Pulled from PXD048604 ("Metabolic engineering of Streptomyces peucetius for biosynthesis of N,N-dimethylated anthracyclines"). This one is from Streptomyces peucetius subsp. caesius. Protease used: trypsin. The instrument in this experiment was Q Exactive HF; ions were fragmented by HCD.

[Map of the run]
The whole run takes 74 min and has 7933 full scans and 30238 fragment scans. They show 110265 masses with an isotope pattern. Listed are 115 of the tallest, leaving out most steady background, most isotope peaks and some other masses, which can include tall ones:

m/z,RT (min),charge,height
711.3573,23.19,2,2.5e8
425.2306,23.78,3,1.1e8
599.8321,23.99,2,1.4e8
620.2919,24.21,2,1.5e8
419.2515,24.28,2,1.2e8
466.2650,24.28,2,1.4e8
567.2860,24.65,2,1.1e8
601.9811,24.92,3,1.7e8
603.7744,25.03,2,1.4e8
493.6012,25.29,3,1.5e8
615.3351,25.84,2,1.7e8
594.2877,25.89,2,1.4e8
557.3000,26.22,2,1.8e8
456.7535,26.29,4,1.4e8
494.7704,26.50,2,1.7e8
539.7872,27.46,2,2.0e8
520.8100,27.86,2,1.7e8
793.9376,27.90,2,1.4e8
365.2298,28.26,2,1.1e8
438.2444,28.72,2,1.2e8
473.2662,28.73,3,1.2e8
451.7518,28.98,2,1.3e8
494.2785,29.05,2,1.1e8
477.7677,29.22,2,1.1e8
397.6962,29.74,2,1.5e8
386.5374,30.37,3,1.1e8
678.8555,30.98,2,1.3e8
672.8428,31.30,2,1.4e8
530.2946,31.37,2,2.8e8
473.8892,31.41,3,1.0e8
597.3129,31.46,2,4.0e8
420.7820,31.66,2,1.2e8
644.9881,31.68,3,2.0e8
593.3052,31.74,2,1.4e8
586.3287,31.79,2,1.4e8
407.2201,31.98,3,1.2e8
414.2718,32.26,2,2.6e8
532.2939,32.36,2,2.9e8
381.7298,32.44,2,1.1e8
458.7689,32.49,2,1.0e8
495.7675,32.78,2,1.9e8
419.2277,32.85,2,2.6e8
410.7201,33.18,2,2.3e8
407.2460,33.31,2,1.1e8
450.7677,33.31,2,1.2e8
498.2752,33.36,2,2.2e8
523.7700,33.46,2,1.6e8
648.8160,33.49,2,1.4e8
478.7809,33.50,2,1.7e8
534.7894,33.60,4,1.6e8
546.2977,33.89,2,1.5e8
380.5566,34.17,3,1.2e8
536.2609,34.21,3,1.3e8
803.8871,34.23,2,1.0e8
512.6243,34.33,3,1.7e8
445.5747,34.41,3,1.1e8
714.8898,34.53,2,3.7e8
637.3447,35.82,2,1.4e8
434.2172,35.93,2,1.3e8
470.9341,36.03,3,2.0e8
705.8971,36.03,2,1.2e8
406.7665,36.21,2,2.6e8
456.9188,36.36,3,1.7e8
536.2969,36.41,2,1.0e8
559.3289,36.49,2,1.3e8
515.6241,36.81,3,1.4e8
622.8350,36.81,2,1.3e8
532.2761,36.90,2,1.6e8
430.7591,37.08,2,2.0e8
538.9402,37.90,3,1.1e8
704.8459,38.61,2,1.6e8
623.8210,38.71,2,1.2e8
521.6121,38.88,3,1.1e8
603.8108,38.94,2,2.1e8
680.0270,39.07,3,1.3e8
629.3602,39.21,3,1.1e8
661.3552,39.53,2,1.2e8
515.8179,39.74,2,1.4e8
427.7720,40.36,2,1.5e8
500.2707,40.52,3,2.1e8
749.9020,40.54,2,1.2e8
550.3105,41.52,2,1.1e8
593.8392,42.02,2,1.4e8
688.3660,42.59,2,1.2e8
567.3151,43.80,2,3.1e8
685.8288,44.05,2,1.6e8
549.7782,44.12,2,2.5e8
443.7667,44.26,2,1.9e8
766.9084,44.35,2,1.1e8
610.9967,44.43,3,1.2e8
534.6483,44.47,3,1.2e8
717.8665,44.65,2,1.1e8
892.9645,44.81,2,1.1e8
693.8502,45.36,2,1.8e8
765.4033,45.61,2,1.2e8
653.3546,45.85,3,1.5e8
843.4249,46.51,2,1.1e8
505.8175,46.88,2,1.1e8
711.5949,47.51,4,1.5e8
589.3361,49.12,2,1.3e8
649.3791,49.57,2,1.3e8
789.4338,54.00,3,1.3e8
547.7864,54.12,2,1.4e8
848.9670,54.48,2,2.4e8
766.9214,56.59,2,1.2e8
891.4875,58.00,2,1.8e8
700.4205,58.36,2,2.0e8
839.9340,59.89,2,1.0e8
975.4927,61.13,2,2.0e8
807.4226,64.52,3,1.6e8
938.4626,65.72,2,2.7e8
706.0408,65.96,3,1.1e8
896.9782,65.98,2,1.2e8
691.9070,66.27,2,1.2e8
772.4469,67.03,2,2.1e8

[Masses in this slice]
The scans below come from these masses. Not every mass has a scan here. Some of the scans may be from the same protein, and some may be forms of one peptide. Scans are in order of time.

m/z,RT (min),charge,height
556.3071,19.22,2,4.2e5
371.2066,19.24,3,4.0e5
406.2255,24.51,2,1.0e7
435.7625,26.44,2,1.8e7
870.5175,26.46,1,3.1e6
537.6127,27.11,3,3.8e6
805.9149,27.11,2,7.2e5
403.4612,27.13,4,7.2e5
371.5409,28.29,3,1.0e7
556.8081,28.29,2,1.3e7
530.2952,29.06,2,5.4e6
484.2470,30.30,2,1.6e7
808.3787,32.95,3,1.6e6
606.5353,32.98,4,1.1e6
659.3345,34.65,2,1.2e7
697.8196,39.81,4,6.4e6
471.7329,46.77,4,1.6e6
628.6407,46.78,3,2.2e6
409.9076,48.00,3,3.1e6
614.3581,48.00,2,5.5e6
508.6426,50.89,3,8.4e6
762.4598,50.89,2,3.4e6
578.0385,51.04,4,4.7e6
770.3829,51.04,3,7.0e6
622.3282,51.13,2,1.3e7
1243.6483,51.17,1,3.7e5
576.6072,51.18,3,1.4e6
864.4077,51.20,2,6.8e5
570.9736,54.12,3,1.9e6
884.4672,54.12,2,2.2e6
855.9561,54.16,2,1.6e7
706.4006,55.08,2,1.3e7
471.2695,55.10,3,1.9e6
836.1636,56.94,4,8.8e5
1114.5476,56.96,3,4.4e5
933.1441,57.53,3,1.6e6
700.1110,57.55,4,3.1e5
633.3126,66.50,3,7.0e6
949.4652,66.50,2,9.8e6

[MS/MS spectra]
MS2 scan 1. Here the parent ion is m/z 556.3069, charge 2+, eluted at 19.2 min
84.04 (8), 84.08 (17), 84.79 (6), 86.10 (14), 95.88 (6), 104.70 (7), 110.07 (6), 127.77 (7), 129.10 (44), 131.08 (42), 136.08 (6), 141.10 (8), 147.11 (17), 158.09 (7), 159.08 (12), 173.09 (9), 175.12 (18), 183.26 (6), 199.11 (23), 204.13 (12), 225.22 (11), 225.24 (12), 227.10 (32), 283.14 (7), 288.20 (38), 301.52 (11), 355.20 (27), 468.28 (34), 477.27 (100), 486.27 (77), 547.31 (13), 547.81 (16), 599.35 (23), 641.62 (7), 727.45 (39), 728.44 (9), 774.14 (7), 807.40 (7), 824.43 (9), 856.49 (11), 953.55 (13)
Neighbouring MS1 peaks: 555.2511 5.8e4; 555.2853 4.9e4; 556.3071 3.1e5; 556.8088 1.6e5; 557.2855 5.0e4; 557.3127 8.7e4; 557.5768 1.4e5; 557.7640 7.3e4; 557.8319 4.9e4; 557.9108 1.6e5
Potential peptides:
#1 SAPEKIPNAGK [strong, 90%]
Source protein: Coproheme decarboxylase (chdC, A0ABY6IDR7)
Peaks accounted for: 147.11: y1; 204.13: y2; 486.27: y5; 599.35: y6; 727.45: y7; 856.49: y8; 953.55: y9; 477.27: y9++; 159.08: b2; 129.10: y1-H2O; 131.08: a2; 547.31: p-H2O++; 199.11: int(PE-CO); 227.10: int(PE); 283.14: int(PNA); 355.20: int(PEK); 468.28: int(PEKI); 84.04: imm. E-H2O; 84.08: imm. K-NH3; 86.10: imm. L/I; 547.81: p-H2O++ iso1

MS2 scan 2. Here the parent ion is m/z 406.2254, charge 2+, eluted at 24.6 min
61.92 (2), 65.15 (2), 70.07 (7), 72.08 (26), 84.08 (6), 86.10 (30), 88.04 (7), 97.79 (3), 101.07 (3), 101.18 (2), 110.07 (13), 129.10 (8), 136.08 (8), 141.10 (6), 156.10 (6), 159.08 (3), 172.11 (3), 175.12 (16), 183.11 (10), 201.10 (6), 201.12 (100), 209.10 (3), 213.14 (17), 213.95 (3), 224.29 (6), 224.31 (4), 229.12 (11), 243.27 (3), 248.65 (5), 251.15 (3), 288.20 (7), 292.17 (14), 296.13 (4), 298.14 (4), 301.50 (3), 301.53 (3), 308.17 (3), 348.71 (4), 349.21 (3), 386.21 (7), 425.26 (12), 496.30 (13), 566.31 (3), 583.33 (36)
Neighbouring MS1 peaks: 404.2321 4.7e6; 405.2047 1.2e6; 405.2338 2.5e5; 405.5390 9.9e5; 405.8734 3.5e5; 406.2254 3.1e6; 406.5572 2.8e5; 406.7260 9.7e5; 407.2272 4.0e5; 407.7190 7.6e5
Potential peptides:
#1 DLSAHLR [very strong, 99%]
Source protein: Bifunctional protein FolD (folD, A0ABY6IAA0)
Peaks accounted for: 175.12: y1; 288.20: y2; 425.26: y3; 496.30: y4; 248.65: y4++; 583.33: y5; 292.17: y5++; 348.71: y6++; 229.12: b2; 298.14: b3-H2O; 88.04: a1; 201.12: a2; 159.08: int(SA); 209.10: int(AH); 251.15: int(HL); 296.13: int(SAH); 86.10: imm. L/I; 110.07: imm. H

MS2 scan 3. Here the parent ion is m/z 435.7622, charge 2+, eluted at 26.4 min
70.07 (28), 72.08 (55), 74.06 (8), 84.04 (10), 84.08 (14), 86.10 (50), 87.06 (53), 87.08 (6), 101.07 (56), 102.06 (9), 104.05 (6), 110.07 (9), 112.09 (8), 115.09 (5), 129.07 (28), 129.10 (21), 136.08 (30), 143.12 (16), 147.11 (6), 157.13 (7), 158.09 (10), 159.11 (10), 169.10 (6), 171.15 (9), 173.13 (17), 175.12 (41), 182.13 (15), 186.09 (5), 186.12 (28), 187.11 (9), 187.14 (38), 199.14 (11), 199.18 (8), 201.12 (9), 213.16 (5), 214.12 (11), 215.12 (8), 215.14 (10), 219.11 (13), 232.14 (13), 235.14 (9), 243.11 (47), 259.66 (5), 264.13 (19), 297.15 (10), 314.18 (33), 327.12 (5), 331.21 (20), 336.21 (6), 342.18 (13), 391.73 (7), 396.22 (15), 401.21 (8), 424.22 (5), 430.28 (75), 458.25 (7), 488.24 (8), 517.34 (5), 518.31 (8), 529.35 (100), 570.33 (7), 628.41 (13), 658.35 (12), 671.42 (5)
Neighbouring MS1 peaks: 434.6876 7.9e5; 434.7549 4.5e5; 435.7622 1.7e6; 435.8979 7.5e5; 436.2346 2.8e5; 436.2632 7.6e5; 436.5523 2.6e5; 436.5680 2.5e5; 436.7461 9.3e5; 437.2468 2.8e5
Potential peptides:
#1 GANVVVVGR [very strong, 99%]
Source protein: Bifunctional protein FolD (folD, A0ABY6IAA0)
Peaks accounted for: 175.12: y1; 232.14: y2; 331.21: y3; 430.28: y4; 529.35: y5; 628.41: y6; 129.07: b2; 243.11: b3; 342.18: b4; 158.09: y1-NH3; 314.18: y3-NH3; 424.22: b5-NH3; 101.07: a2; 215.12: a3; 171.15: int(VV-CO); 186.09: int(AN); 186.12: int(NV-CO); 199.14: int(VV); 214.12: int(NV); 72.08: imm. V; 87.06: imm. N; 112.09: imm. R-NH3

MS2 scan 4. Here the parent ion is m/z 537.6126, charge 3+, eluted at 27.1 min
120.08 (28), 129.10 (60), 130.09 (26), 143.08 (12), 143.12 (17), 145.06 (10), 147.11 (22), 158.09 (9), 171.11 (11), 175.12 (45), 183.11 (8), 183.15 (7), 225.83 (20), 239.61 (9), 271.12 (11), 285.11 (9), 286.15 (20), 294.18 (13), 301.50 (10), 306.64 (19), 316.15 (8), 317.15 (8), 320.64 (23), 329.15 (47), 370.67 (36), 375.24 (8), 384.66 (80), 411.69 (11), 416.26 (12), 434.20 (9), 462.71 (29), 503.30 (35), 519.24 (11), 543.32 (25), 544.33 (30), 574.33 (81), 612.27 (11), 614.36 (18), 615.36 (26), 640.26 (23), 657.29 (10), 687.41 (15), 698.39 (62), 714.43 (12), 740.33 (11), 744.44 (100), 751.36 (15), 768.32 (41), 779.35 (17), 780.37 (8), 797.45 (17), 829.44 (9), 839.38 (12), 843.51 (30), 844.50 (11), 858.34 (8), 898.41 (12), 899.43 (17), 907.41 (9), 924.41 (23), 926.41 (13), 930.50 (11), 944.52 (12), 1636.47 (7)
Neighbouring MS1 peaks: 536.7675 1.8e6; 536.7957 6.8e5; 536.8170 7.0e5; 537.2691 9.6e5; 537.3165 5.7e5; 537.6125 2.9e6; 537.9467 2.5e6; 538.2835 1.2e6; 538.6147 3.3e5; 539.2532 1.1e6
Potential peptides:
#1 HRDC[Carbamidomethyl]AQVGIASIQR [very strong, 99%]
Source protein: Bifunctional protein FolD (folD, A0ABY6IAA0)
Peaks accounted for: 175.12: y1; 416.26: y3; 503.30: y4; 574.33: y5; 687.41: y6; 744.44: y7; 843.51: y8; 285.11: b4++; 640.26: b5; 320.64: b5++; 768.32: b6; 384.66: b6++; 434.20: b7++; 924.41: b8; 462.71: b8++; 519.24: b9++; 158.09: y1-NH3; 286.15: y2-NH3; 612.27: a5; 143.12: int(GI-CO); 171.11: int(GI)

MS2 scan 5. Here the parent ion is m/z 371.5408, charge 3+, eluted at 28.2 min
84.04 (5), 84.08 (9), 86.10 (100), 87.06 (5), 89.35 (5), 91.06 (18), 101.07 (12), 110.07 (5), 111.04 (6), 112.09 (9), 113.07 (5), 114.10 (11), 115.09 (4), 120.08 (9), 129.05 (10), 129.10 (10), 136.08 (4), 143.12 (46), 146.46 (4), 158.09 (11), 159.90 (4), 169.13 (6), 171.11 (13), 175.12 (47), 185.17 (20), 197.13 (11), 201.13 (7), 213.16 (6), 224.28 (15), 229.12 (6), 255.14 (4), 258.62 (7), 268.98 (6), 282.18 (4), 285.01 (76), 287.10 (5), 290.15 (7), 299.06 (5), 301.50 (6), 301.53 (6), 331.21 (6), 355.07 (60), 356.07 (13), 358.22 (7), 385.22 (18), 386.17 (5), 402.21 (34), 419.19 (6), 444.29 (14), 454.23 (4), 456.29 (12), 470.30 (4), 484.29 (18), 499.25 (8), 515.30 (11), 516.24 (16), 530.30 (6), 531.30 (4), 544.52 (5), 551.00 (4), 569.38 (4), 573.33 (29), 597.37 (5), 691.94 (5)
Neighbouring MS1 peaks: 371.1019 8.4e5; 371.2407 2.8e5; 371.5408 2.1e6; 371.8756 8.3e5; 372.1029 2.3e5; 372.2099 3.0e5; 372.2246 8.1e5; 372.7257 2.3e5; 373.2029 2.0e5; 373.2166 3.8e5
Potential peptides:
#1 LRDVLPEDR [very strong, 99%]
Source protein: Coproheme decarboxylase (chdC, A0ABY6IDR7)
Peaks accounted for: 175.12: y1; 290.15: y2; 419.19: y3; 516.24: y4; 258.62: y4++; 385.22: b3; 484.29: b4; 597.37: b5; 158.09: y1-NH3; 456.29: a4; 569.38: a5; 84.04: imm. E-H2O; 86.10: imm. L/I; 112.09: imm. R-NH3

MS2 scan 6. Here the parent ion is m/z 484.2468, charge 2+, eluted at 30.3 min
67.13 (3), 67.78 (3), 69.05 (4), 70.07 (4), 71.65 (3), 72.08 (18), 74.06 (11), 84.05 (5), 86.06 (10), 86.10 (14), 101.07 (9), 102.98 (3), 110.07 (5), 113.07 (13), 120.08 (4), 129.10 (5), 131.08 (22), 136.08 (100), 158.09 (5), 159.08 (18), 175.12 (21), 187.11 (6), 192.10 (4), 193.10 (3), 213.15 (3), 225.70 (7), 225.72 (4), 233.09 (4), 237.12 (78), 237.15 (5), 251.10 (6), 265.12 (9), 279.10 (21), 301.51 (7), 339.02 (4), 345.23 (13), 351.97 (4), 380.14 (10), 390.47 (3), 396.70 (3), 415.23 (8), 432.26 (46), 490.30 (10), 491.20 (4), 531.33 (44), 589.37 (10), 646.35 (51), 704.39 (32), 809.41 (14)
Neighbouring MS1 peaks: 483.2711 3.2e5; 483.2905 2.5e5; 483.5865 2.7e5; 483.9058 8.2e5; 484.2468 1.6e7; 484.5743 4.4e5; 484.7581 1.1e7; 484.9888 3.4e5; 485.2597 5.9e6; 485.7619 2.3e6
Potential peptides:
#1 GTYDVSGLR [very strong, 99%]
Source protein: Coproheme decarboxylase (chdC, A0ABY6IDR7)
Peaks accounted for: 175.12: y1; 345.23: y3; 432.26: y4; 531.33: y5; 646.35: y6; 809.41: y7; 159.08: b2; 158.09: y1-NH3; 415.23: y4-NH3; 396.70: y7-NH3++; 131.08: a2; 187.11: int(VS); 237.12: int(TY-CO); 251.10: int(YD-CO); 265.12: int(TY); 279.10: int(YD); 380.14: int(TYD); 72.08: imm. V; 74.06: imm. T; 86.10: imm. L/I; 136.08: imm. Y

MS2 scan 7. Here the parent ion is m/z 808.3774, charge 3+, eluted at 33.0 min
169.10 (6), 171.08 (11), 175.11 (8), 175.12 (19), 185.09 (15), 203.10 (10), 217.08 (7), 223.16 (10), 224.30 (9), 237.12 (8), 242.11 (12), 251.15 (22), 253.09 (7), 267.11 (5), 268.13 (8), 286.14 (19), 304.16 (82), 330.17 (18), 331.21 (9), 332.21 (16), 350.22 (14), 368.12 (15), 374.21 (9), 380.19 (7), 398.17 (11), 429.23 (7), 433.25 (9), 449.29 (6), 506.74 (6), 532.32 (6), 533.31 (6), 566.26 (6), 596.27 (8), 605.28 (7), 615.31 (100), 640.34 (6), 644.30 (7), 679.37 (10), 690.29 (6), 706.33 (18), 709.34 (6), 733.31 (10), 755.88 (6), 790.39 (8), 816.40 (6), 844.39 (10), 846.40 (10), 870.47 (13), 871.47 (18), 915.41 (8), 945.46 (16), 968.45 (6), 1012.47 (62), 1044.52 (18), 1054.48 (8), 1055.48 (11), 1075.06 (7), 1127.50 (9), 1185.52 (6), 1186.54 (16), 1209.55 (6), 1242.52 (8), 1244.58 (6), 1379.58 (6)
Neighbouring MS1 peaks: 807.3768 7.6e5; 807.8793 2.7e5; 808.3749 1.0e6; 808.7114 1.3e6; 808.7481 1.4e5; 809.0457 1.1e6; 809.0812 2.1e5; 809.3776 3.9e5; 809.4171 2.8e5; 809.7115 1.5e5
Potential peptides:
#1 TTTYEHIVVHDDPANDPVDER [very strong, 99%]
Peaks accounted for: 175.12: y1; 304.16: y2; 615.31: y5; 844.39: y7; 915.41: y8; 1012.47: y9; 506.74: y9++; 1127.50: y10; 1242.52: y11; 1379.58: y12; 690.29: y12++; 203.10: b2; 733.31: b6; 846.40: b7; 945.46: b8; 1044.52: b9; 706.33: b12++; 185.09: b2-H2O; 286.14: b3-H2O; 175.11: a2; 169.10: int(PA); 223.16: int(HI-CO); 251.15: int(HI); 253.09: int(HD); 267.11: int(EH); 350.22: int(HIV); 368.12: int(HDD); 380.19: int(EHI); 398.17: int(DPAN); 449.29: int(HIVV)

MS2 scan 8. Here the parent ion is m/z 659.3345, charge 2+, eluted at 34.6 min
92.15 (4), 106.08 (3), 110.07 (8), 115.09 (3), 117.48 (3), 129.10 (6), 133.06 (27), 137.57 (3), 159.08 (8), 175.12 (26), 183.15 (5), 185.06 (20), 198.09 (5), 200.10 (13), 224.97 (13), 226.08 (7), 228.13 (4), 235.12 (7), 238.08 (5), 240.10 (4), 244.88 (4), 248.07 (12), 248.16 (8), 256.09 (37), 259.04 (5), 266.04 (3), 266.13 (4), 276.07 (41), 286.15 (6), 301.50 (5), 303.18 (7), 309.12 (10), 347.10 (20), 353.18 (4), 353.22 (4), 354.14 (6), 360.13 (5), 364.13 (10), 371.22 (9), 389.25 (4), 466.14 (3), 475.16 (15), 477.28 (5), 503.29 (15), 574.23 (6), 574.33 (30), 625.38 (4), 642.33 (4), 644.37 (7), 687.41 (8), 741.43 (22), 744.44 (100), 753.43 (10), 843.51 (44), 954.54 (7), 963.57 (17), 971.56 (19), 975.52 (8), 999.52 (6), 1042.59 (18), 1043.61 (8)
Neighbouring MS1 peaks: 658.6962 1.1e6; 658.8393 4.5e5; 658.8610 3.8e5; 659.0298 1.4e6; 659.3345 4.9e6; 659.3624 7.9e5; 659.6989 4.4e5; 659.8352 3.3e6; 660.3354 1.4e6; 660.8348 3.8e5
Relative to scan 4, the neutral mass is about 293.16 Da lighter. Recurring here: that scan's y1, y4, y5, y6, y7 and y8. Shifted by that mass: that scan's b5 to 347.10 (b3 here), b6 to 475.16 (b4 here).
Potential peptides:
#1 DC[Carbamidomethyl]AQVGIASIQR [very strong, 99%]
Source protein: Bifunctional protein FolD (folD, A0ABY6IAA0)
Peaks accounted for: 175.12: y1; 303.18: y2; 503.29: y4; 574.33: y5; 687.41: y6; 744.44: y7; 843.51: y8; 971.56: y9; 1042.59: y10; 276.07: b2; 347.10: b3; 475.16: b4; 574.23: b5; 286.15: y2-NH3; 954.54: y9-NH3; 477.28: y9-H2O++; 248.07: a2; 159.08: int(AS); 200.10: int(AQ); 228.13: int(QV); 360.13: int(C[Carbamidomethyl]AQ)

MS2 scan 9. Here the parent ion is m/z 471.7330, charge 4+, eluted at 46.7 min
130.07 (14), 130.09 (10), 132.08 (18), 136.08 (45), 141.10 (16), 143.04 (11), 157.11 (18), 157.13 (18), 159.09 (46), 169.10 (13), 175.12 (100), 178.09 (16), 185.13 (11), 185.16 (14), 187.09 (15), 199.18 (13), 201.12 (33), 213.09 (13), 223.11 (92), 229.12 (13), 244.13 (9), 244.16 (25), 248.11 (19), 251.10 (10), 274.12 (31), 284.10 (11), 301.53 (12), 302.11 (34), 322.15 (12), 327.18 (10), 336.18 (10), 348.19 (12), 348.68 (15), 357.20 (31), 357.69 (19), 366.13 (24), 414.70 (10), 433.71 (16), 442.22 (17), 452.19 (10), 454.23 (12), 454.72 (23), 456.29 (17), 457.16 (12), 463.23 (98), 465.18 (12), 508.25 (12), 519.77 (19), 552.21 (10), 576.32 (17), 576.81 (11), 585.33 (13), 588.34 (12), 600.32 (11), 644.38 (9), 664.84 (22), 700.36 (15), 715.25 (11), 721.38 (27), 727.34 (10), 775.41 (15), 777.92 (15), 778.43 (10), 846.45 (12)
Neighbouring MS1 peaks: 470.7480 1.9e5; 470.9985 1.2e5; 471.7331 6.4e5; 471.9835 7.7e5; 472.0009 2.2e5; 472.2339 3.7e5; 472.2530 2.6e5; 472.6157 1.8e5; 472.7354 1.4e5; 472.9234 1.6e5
Potential peptides:
#1 SYDWYLLPDEDRRR [strong, 90%]
Source protein: Coproheme decarboxylase (chdC, A0ABY6IDR7)
Peaks accounted for: 175.12: y1; 244.16: y3++; 585.33: y9++; 251.10: b2; 366.13: b3; 552.21: b4; 157.11: y1-H2O; 357.20: y5-H2O++; 357.69: y5-NH3++; 414.70: y6-H2O++; 463.23: y7-H2O++; 519.77: y8-H2O++; 576.32: y9-H2O++; 576.81: y9-NH3++; 223.11: a2; 213.09: int(PD); 274.12: int(DW-CO); 302.11: int(DW); 457.16: int(PDED); 465.18: int(YDW); 136.08: imm. Y; 159.09: imm. W

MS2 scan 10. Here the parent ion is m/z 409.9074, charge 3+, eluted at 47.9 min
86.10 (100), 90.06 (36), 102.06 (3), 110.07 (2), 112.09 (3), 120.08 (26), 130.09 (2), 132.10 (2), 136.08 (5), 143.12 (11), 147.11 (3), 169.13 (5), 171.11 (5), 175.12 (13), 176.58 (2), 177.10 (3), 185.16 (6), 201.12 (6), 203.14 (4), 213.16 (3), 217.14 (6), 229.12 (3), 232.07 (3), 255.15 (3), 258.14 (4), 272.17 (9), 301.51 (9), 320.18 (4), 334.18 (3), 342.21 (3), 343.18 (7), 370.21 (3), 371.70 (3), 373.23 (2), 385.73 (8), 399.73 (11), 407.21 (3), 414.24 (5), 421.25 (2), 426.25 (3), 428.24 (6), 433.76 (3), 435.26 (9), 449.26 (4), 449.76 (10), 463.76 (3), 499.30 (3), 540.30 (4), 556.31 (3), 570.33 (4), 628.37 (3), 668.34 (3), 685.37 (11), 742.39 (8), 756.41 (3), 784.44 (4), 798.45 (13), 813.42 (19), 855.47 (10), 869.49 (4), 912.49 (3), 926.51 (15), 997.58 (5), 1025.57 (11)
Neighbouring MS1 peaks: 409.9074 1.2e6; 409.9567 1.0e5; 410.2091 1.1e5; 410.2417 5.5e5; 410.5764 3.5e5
Potential peptides:
#1 RKDVADLVAGLA [very strong, 99%]
Source protein: Coproheme decarboxylase (chdC, A0ABY6IDR7)
Peaks accounted for: 90.06: y1; 203.14: y2; 499.30: b4; 570.33: b5; 685.37: b6; 343.18: b6++; 798.45: b7; 399.73: b7++; 449.26: b8++; 1025.57: b10; 668.34: b6-NH3; 334.18: b6-H2O++; 997.58: a10; 143.12: int(VA-CO); 171.11: int(VA); 185.16: int(LV-CO); 201.12: int(DL-CO); 213.16: int(LV); 229.12: int(DL); 86.10: imm. L/I; 112.09: imm. R-NH3

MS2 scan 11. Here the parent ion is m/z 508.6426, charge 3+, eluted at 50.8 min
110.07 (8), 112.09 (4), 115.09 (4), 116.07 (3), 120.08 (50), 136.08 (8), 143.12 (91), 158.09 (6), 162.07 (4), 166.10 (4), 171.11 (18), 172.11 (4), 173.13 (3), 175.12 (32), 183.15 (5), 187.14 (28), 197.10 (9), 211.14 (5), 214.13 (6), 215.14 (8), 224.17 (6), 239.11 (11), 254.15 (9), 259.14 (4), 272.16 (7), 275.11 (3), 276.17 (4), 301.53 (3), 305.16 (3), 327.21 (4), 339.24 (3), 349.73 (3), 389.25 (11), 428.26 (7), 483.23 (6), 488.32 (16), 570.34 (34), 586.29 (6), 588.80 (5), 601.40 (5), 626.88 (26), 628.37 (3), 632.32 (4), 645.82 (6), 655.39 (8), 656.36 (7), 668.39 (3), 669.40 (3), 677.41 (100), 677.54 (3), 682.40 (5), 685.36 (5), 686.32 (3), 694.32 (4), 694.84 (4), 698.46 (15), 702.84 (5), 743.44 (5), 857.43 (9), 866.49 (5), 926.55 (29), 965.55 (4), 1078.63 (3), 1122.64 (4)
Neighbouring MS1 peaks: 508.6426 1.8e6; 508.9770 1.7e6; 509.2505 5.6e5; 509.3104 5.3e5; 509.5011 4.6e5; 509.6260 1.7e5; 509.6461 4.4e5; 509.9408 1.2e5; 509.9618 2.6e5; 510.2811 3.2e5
Potential peptides:
#1 GITIGRPMPLVLTR [very strong, 99%]
Source protein: Bifunctional protein FolD (folD, A0ABY6IAA0)
Peaks accounted for: 175.12: y1; 276.17: y2; 389.25: y3; 488.32: y4; 601.40: y5; 698.46: y6; 349.73: y6++; 926.55: y8; 570.34: y10++; 626.88: y11++; 677.41: y12++; 171.11: b2; 272.16: b3; 158.09: y1-NH3; 259.14: y2-NH3; 1122.64: y10-NH3; 668.39: y12-H2O++; 254.15: b3-H2O; 143.12: a2; 183.15: int(PL-CO); 187.14: int(IT-CO); 211.14: int(PL); 214.13: int(GR); 215.14: int(IT); 327.21: int(IGR); 428.26: int(TIGR); 112.09: imm. R-NH3

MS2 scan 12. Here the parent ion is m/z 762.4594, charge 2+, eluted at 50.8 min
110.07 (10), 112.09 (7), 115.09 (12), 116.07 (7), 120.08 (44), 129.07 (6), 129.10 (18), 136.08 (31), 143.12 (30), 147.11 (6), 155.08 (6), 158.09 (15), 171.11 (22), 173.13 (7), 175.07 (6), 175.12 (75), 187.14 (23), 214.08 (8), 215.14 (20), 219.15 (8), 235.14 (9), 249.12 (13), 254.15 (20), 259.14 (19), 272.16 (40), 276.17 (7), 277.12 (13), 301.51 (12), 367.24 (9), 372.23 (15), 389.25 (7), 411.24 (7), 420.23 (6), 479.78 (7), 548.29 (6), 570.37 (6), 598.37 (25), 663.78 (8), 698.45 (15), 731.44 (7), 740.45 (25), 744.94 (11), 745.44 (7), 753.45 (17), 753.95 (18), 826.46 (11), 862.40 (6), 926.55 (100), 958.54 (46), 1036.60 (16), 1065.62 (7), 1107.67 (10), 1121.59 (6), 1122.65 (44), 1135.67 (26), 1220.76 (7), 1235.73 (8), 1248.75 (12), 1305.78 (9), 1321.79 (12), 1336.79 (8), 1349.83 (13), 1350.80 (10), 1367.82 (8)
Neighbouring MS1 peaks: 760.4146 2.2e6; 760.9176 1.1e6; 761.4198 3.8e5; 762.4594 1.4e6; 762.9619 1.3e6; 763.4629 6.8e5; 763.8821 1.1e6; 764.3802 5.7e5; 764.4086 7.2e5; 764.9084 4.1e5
The same neutral mass as scan 11, in a different charge state and at about the same time. Shared peaks include that scan's b2, b3, y1, y2, y3, y6 and y8.
Potential peptides:
#1 GITIGRPMPLVLTR [very strong, 99%]
Source protein: Bifunctional protein FolD (folD, A0ABY6IAA0)
Peaks accounted for: 175.12: y1; 276.17: y2; 389.25: y3; 698.45: y6; 926.55: y8; 171.11: b2; 272.16: b3; 598.37: b6; 826.46: b8; 1036.60: b10; 1135.67: b11; 1248.75: b12; 158.09: y1-NH3; 259.14: y2-NH3; 372.23: y3-NH3; 1065.62: y9-NH3; 1122.65: y10-NH3; 1235.73: y11-NH3; 1336.79: y12-NH3; 254.15: b3-H2O; 367.24: b4-H2O; 143.12: a2; 570.37: a6; 1107.67: a11; 1220.76: a12; 753.45: p-H2O++; 753.95: p-NH3++; 187.14: int(IT-CO); 215.14: int(IT); 112.09: imm. R-NH3

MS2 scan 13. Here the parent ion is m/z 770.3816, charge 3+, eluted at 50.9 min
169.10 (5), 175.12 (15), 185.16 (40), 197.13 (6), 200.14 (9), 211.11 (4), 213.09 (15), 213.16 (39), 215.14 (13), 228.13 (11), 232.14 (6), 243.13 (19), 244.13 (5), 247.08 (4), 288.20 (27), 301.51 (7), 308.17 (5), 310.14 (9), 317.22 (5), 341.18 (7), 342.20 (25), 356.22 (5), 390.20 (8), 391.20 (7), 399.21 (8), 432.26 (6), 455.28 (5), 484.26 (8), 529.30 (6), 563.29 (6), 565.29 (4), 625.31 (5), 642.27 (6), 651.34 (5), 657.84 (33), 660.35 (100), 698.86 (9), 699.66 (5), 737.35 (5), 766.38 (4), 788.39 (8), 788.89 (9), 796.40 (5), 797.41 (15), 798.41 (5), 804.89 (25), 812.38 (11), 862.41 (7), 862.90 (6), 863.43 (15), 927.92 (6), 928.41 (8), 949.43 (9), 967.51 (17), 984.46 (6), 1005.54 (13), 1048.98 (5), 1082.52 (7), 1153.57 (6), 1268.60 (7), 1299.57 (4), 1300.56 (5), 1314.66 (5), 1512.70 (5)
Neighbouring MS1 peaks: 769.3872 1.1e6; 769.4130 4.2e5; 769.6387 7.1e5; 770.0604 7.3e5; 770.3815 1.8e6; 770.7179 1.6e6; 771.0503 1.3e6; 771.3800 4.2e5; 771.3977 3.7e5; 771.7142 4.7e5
Potential peptides:
#1 VLELMDPDKDADGLHPMSLGR [very strong, 99%]
Source protein: Bifunctional protein FolD (folD, A0ABY6IAA0)
Peaks accounted for: 175.12: y1; 232.14: y2; 432.26: y4; 563.29: y5; 660.35: y6; 797.41: y7; 399.21: y7++; 967.51: y9; 484.26: y9++; 1082.52: y10; 1153.57: y11; 1268.60: y12; 698.86: y13++; 804.89: y15++; 862.41: y16++; 927.92: y17++; 984.46: y18++; 1048.98: y19++; 699.66: y19+++; 737.35: y20+++; 213.16: b2; 342.20: b3; 455.28: b4; 798.41: b7; 1512.70: b14; 390.20: y7-H2O++; 796.40: y15-NH3++; 185.16: a2; 213.09: int(DP); 215.14: int(LE-CO); 243.13: int(LE); 244.13: int(DK); 247.08: int(MD); 308.17: int(GLH); 341.18: int(PDK); 356.22: int(LEL); 642.27: int(PDKDAD)

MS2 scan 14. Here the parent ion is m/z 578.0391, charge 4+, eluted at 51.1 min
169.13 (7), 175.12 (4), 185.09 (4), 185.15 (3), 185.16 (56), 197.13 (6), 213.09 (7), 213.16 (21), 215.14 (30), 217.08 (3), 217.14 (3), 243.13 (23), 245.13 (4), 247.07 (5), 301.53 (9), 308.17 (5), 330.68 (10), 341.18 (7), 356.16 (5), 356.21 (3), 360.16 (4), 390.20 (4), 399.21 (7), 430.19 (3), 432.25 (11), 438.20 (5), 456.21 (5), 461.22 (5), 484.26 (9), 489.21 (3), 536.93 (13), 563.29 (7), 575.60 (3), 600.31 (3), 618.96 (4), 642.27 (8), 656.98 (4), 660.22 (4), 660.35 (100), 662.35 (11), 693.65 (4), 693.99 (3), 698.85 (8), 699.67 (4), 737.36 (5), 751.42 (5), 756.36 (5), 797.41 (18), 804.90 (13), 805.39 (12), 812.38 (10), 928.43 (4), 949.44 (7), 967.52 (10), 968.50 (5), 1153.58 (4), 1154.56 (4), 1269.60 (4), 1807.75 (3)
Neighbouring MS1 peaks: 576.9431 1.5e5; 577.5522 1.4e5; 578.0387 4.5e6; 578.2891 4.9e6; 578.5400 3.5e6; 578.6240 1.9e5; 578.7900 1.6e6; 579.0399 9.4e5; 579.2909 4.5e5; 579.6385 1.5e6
Same neutral mass as scan 13, at another charge and at about the same time. Recurring here: scan 13's y7++, y9, y9++, y11, y13++, y15++, y19+++ and y20+++.
Potential peptides:
#1 VLELMDPDKDADGLHPMSLGR [very strong, 99%]
Source protein: Bifunctional protein FolD (folD, A0ABY6IAA0)
Peaks accounted for: 175.12: y1; 432.25: y4; 563.29: y5; 660.35: y6; 330.68: y6++; 797.41: y7; 399.21: y7++; 967.52: y9; 484.26: y9++; 1153.58: y11; 698.85: y13++; 756.36: y14++; 804.90: y15++; 536.93: y15+++; 618.96: y17+++; 699.67: y19+++; 737.36: y20+++; 213.16: b2; 390.20: y7-H2O++; 185.16: a2; 185.09: int(DP-CO); 213.09: int(DP); 215.14: int(LE-CO); 217.14: int(LM-CO); 243.13: int(LE); 245.13: int(LM); 247.07: int(MD); 308.17: int(GLH); 341.18: int(PDK); 360.16: int(LMD); 430.19: int(DKDA); 456.21: int(DPDK); 642.27: int(PDKDAD)

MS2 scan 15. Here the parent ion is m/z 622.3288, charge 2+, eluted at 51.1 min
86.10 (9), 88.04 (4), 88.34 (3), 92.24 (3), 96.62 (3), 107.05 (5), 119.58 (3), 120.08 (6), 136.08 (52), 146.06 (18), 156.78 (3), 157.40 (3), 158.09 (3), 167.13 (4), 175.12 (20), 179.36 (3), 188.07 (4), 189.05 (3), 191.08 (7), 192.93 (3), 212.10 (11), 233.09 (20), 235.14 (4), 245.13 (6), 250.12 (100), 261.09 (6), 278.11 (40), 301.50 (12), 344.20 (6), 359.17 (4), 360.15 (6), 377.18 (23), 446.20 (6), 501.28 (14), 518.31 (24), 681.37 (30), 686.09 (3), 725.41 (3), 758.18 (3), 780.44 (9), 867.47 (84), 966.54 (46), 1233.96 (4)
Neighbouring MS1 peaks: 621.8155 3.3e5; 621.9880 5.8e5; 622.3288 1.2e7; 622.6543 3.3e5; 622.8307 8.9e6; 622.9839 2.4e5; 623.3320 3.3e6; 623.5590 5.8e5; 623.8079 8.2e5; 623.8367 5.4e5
Potential peptides:
#1 NYVSVYPFVR [very strong, 99%]
Source protein: Coproheme decarboxylase (chdC, A0ABY6IDR7)
Peaks accounted for: 175.12: y1; 518.31: y4; 681.37: y5; 780.44: y6; 867.47: y7; 966.54: y8; 278.11: b2; 377.18: b3; 158.09: y1-NH3; 501.28: y4-NH3; 261.09: b2-NH3; 359.17: b3-H2O; 360.15: b3-NH3; 446.20: b4-H2O; 250.12: a2; 245.13: int(PF); 344.20: int(PFV); 120.08: imm. F; 136.08: imm. Y

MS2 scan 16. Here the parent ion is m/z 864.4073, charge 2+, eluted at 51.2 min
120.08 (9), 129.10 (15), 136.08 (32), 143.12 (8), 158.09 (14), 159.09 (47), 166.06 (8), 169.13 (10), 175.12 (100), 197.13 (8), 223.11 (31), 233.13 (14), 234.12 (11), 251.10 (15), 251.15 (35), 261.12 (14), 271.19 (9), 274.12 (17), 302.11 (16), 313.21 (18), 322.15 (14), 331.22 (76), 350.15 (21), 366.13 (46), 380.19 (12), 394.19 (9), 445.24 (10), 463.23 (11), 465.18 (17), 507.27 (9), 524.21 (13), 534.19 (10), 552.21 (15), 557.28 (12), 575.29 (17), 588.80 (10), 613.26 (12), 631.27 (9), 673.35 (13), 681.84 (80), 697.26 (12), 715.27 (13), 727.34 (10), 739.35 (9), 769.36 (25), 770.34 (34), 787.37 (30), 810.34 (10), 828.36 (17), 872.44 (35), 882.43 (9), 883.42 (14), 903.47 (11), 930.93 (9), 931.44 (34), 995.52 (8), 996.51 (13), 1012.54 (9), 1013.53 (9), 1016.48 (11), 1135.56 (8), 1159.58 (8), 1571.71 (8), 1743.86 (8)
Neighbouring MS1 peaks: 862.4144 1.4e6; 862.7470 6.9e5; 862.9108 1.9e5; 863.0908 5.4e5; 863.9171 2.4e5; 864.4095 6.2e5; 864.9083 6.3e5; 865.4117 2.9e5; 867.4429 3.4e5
Compared with scan 9, the neutral mass is about 156.10 Da lighter. The peaks in common include that scan's b2, b3, b4 and y1. Moved by the same mass, divided by the ion's charge: that scan's y9++ to 507.27 (y8++ here).
Potential peptides:
#1 SYDWYLLPDEDRR [very strong, 99%]
Source protein: Coproheme decarboxylase (chdC, A0ABY6IDR7)
Peaks accounted for: 175.12: y1; 331.22: y2; 575.29: y4; 787.37: y6; 394.19: y6++; 1013.53: y8; 507.27: y8++; 588.80: y9++; 681.84: y10++; 739.35: y11++; 251.10: b2; 366.13: b3; 552.21: b4; 715.27: b5; 828.36: b6; 158.09: y1-NH3; 313.21: y2-H2O; 557.28: y4-H2O; 769.36: y6-H2O; 770.34: y6-NH3; 882.43: y7-H2O; 883.42: y7-NH3; 995.52: y8-H2O; 996.51: y8-NH3; 1159.58: y9-NH3; 534.19: b4-H2O; 697.26: b5-H2O; 810.34: b6-H2O; 223.11: a2; 524.21: a4; 274.12: int(DW-CO); 302.11: int(DW); 322.15: int(WY-CO); 350.15: int(WY); 463.23: int(WYL); 465.18: int(YDW); 613.26: int(PDEDR); 136.08: imm. Y; 159.09: imm. W

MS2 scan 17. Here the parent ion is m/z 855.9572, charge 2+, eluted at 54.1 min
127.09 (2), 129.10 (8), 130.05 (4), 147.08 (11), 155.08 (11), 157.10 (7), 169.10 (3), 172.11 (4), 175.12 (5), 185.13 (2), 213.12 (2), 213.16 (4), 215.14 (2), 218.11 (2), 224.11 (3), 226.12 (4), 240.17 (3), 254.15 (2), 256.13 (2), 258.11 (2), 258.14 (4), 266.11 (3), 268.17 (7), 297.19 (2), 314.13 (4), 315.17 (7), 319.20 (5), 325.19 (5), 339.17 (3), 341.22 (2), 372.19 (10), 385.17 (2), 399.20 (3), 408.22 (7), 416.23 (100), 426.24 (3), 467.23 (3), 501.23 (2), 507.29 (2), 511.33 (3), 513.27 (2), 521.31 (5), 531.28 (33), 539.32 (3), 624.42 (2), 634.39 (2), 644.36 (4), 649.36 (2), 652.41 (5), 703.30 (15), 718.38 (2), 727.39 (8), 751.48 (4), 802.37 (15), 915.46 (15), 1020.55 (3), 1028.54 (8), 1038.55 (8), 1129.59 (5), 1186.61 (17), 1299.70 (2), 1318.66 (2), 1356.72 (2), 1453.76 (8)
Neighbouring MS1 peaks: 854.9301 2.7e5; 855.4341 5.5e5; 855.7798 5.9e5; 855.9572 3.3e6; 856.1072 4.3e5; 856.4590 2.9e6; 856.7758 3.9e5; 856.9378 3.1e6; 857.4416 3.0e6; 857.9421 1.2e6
Potential peptides:
#1 GVTPGLGTLLVGDDPGSR [very strong, 99%]
Source protein: Bifunctional protein FolD (folD, A0ABY6IAA0)
Peaks accounted for: 175.12: y1; 416.23: y4; 703.30: y7; 802.37: y8; 915.46: y9; 1028.54: y10; 1129.59: y11; 1186.61: y12; 1299.70: y13; 1356.72: y14; 1453.76: y15; 727.39: y15++; 157.10: b2; 258.14: b3; 399.20: y4-NH3; 718.38: y15-H2O++; 507.29: b6-H2O; 129.10: a2; 127.09: int(PG-CO); 155.08: int(PG); 213.16: int(LV); 215.14: int(TL); 256.13: int(TPG); 268.17: int(PGL); 325.19: int(PGLG); 426.24: int(PGLGT); 539.32: int(PGLGTL)

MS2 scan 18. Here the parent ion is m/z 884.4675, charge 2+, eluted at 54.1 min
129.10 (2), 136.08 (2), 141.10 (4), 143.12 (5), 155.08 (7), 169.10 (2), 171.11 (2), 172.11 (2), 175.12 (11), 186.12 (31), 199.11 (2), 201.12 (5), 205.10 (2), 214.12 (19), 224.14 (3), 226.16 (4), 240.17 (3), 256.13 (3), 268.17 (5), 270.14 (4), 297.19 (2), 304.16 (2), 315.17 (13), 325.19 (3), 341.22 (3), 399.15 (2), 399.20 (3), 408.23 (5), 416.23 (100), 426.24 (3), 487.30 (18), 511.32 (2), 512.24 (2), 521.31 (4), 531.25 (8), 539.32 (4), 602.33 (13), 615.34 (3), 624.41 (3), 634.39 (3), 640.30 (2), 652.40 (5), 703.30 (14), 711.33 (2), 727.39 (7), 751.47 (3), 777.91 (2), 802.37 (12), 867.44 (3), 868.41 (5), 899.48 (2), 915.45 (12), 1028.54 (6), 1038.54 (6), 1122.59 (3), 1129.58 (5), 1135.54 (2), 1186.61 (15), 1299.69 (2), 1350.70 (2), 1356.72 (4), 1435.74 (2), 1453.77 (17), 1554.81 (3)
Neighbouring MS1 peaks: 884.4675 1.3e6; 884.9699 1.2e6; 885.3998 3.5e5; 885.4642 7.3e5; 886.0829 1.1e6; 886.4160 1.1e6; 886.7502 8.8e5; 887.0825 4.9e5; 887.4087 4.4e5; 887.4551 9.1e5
Relative to scan 17, this peptide measures about 57.02 Da heavier. Shared peaks include scan 17's y8, y9, y10, y12, y13, y14, y15 and y15++. Moved by the same mass: that scan's b2 to 214.12, b3 to 315.17.
Potential peptides:
#1 [Carbamidomethyl]-GVTPGLGTLLVGDDPGSR [moderate, 70%]
#2 other [very weak, 30%]
Source protein: Bifunctional protein FolD (folD, A0ABY6IAA0), if the peptide is right
Peaks accounted for: 175.12: y1; 416.23: y4; 531.25: y5; 703.30: y7; 802.37: y8; 915.45: y9; 1028.54: y10; 1186.61: y12; 1299.69: y13; 1356.72: y14; 1453.77: y15; 727.39: y15++; 1554.81: y16; 777.91: y16++; 214.12: b2; 315.17: b3; 399.20: y4-NH3; 186.12: a2; 143.12: int(GL-CO); 155.08: int(PG); 171.11: int(GL); 199.11: int(TP); 201.12: int(VT); 256.13: int(TPG); 268.17: int(PGL); 325.19: int(PGLG); 426.24: int(PGLGT); 539.32: int(PGLGTL)

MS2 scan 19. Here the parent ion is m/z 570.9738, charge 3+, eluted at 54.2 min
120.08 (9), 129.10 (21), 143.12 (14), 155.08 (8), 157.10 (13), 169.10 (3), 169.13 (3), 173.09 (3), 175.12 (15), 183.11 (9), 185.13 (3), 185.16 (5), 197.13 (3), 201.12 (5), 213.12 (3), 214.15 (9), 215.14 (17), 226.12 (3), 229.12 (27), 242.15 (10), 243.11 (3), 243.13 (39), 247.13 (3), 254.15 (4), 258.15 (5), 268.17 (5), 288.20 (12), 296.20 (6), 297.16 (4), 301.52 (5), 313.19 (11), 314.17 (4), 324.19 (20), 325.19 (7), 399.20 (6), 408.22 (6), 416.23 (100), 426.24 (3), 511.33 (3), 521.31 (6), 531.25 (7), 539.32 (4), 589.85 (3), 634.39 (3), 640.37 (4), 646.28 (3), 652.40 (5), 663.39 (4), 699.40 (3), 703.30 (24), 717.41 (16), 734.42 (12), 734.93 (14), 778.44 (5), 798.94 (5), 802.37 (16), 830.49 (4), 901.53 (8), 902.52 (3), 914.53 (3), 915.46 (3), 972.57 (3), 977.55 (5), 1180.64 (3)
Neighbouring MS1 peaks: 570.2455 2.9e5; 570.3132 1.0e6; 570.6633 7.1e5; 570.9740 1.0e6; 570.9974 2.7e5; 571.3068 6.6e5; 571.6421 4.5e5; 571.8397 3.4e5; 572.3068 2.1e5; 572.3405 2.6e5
Same neutral mass as scan 17, at another charge and at about the same time. The peaks in common include scan 17's b2, b3, y1, y4, y7, y8 and y9.
Potential peptides:
#1 GVTPGLGTLLVGDDPGSR [very strong, 99%]
Source protein: Bifunctional protein FolD (folD, A0ABY6IAA0)
Peaks accounted for: 175.12: y1; 416.23: y4; 531.25: y5; 646.28: y6; 703.30: y7; 802.37: y8; 915.46: y9; 157.10: b2; 258.15: b3; 399.20: y4-NH3; 778.44: b9-H2O; 129.10: a2; 268.17: int(PGL); 325.19: int(PGLG); 426.24: int(PGLGT); 539.32: int(PGLGTL)

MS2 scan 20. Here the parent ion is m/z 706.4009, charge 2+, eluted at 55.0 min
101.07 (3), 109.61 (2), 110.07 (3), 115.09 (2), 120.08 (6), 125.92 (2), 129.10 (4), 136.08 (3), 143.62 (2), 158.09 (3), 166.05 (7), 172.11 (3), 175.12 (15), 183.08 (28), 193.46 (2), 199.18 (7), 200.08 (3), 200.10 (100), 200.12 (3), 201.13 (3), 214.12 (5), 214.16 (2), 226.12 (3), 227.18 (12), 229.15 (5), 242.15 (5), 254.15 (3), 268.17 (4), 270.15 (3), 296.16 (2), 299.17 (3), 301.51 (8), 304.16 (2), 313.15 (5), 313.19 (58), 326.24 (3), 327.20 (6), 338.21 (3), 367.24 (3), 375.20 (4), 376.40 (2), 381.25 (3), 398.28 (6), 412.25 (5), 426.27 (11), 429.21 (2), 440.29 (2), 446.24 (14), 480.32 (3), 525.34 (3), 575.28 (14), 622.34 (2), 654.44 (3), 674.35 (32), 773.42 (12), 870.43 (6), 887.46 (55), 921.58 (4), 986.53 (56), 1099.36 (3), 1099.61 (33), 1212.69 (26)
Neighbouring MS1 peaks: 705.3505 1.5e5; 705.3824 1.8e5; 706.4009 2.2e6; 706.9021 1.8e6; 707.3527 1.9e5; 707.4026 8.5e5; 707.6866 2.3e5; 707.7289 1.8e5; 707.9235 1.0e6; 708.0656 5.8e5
Potential peptides:
#1 AQLLVNVVEAAER [very strong, 99%]
Source protein: Bifunctional protein FolD (folD, A0ABY6IAA0)
Peaks accounted for: 175.12: y1; 304.16: y2; 375.20: y3; 446.24: y4; 575.28: y5; 674.35: y6; 773.42: y7; 887.46: y8; 986.53: y9; 1099.61: y10; 1212.69: y11; 200.10: b2; 313.19: b3; 426.27: b4; 525.34: b5; 158.09: y1-NH3; 429.21: y4-NH3; 870.43: y8-NH3; 183.08: b2-NH3; 296.16: b3-NH3; 172.11: a2; 398.28: a4; 199.18: int(LL-CO); 214.12: int(VN); 214.16: int(QL-CO); 227.18: int(LL); 242.15: int(QL); 326.24: int(LLV); 327.20: int(LVN); 412.25: int(VNVV); 440.29: int(LLVN); 101.07: imm. Q

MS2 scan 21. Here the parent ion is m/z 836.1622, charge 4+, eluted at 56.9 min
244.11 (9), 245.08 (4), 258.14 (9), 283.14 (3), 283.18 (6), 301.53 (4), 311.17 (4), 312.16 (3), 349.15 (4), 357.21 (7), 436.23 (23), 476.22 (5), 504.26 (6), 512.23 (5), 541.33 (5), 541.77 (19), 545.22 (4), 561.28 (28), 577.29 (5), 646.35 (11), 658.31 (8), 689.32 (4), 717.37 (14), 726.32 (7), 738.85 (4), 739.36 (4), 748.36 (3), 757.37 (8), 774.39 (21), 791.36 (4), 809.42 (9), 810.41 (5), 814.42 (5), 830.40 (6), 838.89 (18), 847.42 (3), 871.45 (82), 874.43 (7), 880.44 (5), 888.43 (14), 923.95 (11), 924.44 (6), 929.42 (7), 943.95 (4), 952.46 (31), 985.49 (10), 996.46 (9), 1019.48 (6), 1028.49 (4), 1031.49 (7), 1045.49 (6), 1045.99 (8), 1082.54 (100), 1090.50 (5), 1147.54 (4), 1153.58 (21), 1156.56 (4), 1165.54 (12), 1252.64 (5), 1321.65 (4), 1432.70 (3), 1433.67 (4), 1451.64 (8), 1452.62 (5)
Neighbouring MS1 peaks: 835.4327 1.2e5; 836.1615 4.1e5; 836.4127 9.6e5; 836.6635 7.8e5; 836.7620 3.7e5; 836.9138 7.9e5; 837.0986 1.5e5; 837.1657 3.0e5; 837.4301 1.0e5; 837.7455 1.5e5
Potential peptides:
#1 DEDGKIVGDVHPDVAEVAGWVAPNPGGVGPMTR [very strong, 99%]
Source protein: Bifunctional protein FolD (folD, A0ABY6IAA0)
Peaks accounted for: 504.26: y4; 561.28: y5; 717.37: y7; 774.39: y8; 871.45: y9; 436.23: y9++; 985.49: y10; 1082.54: y11; 541.77: y11++; 1153.58: y12; 577.29: y12++; 1252.64: y13; 245.08: b2; 545.22: b5; 658.31: b6; 757.37: b7; 929.42: b9; 1028.49: b10; 1165.54: b11; 689.32: b13++; 738.85: b14++; 838.89: b16++; 888.43: b17++; 923.95: b18++; 952.46: b19++; 1045.49: b20++; 739.36: b7-H2O; 1147.54: b11-H2O; 943.95: b19-NH3++; 244.11: int(GW); 283.14: int(APN); 311.17: int(PGGV); 312.16: int(PDV); 512.23: int(PDVAE); 1045.99: b20++ iso1

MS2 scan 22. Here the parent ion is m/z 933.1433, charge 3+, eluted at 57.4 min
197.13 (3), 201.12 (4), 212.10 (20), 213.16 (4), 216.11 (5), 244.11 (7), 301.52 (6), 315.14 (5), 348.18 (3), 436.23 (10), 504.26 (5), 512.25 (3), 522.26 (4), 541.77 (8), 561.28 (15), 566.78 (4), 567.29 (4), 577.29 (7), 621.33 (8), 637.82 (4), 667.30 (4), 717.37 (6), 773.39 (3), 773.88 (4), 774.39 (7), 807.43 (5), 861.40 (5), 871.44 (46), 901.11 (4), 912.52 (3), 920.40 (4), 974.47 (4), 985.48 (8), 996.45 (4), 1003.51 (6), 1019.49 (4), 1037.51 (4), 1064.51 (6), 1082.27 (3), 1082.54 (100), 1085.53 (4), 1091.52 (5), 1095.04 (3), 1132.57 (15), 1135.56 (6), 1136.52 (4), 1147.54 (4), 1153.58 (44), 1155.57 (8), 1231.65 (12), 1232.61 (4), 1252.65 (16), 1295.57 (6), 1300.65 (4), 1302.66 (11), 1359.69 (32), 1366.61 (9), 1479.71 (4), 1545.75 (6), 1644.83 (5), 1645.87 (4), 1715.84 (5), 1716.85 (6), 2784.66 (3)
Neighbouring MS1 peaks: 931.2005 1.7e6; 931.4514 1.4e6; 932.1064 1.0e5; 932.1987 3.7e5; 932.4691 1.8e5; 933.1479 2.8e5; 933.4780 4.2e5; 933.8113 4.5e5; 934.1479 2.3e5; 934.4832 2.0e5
Relative to scan 21, the neutral mass is about 544.21 Da lighter. The peaks in common include scan 21's y9, y9++, y10, y11, y11++, y12, y12++ and y13. Moved by the same mass, divided by the ion's charge: scan 21's b7 to 213.16 (b2 here), b11 to 621.33 (b6 here), b16++ to 566.78 (b11++ here), b20++ to 773.39 (b15++ here).
Potential peptides:
#1 IVGDVHPDVAEVAGWVAPNPGGVGPMTR [very strong, 99%]
Source protein: Bifunctional protein FolD (folD, A0ABY6IAA0)
Peaks accounted for: 504.26: y4; 561.28: y5; 717.37: y7; 774.39: y8; 871.44: y9; 436.23: y9++; 985.48: y10; 1082.54: y11; 541.77: y11++; 1153.58: y12; 577.29: y12++; 1252.65: y13; 213.16: b2; 621.33: b6; 1003.51: b10; 1132.57: b11; 566.78: b11++; 1302.66: b13; 1359.69: b14; 1545.75: b15; 773.39: b15++; 1644.83: b16; 1715.84: b17; 1064.51: y11-H2O; 1135.56: y12-H2O; 212.10: int(PN); 216.11: int(GW-CO); 244.11: int(GW); 315.14: int(AGW); 522.26: int(PNPGGV); 1716.85: b17 iso1

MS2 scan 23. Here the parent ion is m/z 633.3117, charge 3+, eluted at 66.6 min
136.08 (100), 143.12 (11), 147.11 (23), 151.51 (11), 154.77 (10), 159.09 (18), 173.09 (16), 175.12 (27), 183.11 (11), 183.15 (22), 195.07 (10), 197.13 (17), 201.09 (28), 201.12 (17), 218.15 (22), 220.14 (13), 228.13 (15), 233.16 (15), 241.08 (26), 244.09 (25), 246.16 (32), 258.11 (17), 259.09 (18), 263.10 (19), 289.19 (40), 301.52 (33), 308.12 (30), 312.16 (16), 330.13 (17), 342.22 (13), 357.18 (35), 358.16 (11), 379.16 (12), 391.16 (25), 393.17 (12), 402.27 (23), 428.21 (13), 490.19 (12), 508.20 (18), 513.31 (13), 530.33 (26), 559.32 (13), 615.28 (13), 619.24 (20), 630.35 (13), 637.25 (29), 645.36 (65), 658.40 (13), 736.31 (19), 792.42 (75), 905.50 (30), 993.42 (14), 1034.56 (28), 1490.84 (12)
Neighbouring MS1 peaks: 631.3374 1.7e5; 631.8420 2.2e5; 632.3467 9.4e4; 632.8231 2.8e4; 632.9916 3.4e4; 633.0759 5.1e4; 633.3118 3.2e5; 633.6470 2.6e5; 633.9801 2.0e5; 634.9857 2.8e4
Potential peptides:
#1 SGYAEEVQELFDQLAAK [very strong, 99%]
Source protein: Coproheme decarboxylase (chdC, A0ABY6IDR7)
Peaks accounted for: 147.11: y1; 218.15: y2; 289.19: y3; 402.27: y4; 530.33: y5; 645.36: y6; 792.42: y7; 905.50: y8; 1034.56: y9; 308.12: b3; 379.16: b4; 508.20: b5; 637.25: b6; 736.31: b7; 993.42: b9; 201.12: y2-NH3; 513.31: y5-NH3; 490.19: b5-H2O; 619.24: b6-H2O; 173.09: int(AE-CO); 201.09: int(AE); 228.13: int(VQ); 241.08: int(EE-H2O); 244.09: int(DQ); 258.11: int(QE); 259.09: int(EE); 263.10: int(FD); 330.13: int(AEE); 357.18: int(EVQ); 358.16: int(EEV); 391.16: int(FDQ); 428.21: int(DQLA); 136.08: imm. Y

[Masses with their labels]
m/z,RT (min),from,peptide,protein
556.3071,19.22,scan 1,SAPEKIPNAGK,chdC
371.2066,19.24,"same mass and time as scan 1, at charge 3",SAPEKIPNAGK,chdC
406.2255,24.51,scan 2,DLSAHLR,folD
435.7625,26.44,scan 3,GANVVVVGR,folD
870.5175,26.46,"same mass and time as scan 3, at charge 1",GANVVVVGR,folD
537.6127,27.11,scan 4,HRDC[Carbamidomethyl]AQVGIASIQR,folD
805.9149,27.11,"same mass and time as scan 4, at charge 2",HRDC[Carbamidomethyl]AQVGIASIQR,folD
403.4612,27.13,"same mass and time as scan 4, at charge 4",HRDC[Carbamidomethyl]AQVGIASIQR,folD
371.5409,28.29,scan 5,LRDVLPEDR,chdC
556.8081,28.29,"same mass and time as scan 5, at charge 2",LRDVLPEDR,chdC
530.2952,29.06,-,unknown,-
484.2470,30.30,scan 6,GTYDVSGLR,chdC
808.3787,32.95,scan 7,TTTYEHIVVHDDPANDPVDER,-
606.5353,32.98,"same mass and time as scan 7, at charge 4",TTTYEHIVVHDDPANDPVDER,-
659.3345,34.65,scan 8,DC[Carbamidomethyl]AQVGIASIQR,folD
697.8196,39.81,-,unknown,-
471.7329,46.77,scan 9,SYDWYLLPDEDRRR,chdC
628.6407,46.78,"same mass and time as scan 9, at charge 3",SYDWYLLPDEDRRR,chdC
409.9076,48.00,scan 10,RKDVADLVAGLA,chdC
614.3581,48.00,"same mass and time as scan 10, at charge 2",RKDVADLVAGLA,chdC
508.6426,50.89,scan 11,GITIGRPMPLVLTR,folD
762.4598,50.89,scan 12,GITIGRPMPLVLTR,folD
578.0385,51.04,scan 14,VLELMDPDKDADGLHPMSLGR,folD
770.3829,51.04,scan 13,VLELMDPDKDADGLHPMSLGR,folD
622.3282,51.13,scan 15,NYVSVYPFVR,chdC
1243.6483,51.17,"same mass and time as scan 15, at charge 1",NYVSVYPFVR,chdC
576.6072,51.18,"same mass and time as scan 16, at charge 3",SYDWYLLPDEDRR,chdC
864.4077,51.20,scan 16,SYDWYLLPDEDRR,chdC
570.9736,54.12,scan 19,GVTPGLGTLLVGDDPGSR,folD
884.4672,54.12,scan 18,[Carbamidomethyl]-GVTPGLGTLLVGDDPGSR (uncertain),"folD, if the peptide is right"
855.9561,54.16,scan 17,GVTPGLGTLLVGDDPGSR,folD
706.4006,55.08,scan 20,AQLLVNVVEAAER,folD
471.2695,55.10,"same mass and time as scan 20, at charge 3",AQLLVNVVEAAER,folD
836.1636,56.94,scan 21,DEDGKIVGDVHPDVAEVAGWVAPNPGGVGPMTR,folD
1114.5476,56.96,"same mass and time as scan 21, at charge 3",DEDGKIVGDVHPDVAEVAGWVAPNPGGVGPMTR,folD
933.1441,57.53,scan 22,IVGDVHPDVAEVAGWVAPNPGGVGPMTR,folD
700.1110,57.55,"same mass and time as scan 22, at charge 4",IVGDVHPDVAEVAGWVAPNPGGVGPMTR,folD
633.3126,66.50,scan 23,SGYAEEVQELFDQLAAK,chdC
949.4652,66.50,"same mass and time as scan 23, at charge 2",SGYAEEVQELFDQLAAK,chdC

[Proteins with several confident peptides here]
- Scans 1, 5, 6, 9, 10, 15, 16 and 23: 8 peptides of Coproheme decarboxylase (chdC, A0ABY6IDR7). These scans cover residues 2-12, 31-56, 62-70, 134-157 and 226-237 of its 237 residues.
- Scans 2, 3, 4, 8, 11, 12, 13, 14, 17, 19, 20, 21 and 22: 10 peptides of Bifunctional protein FolD (folD, A0ABY6IAA0). These scans cover residues 30-47, 54-67, 109-129, 158-180, 196-202 and 236-281 of its 289 residues. Scan 18 may belong here too.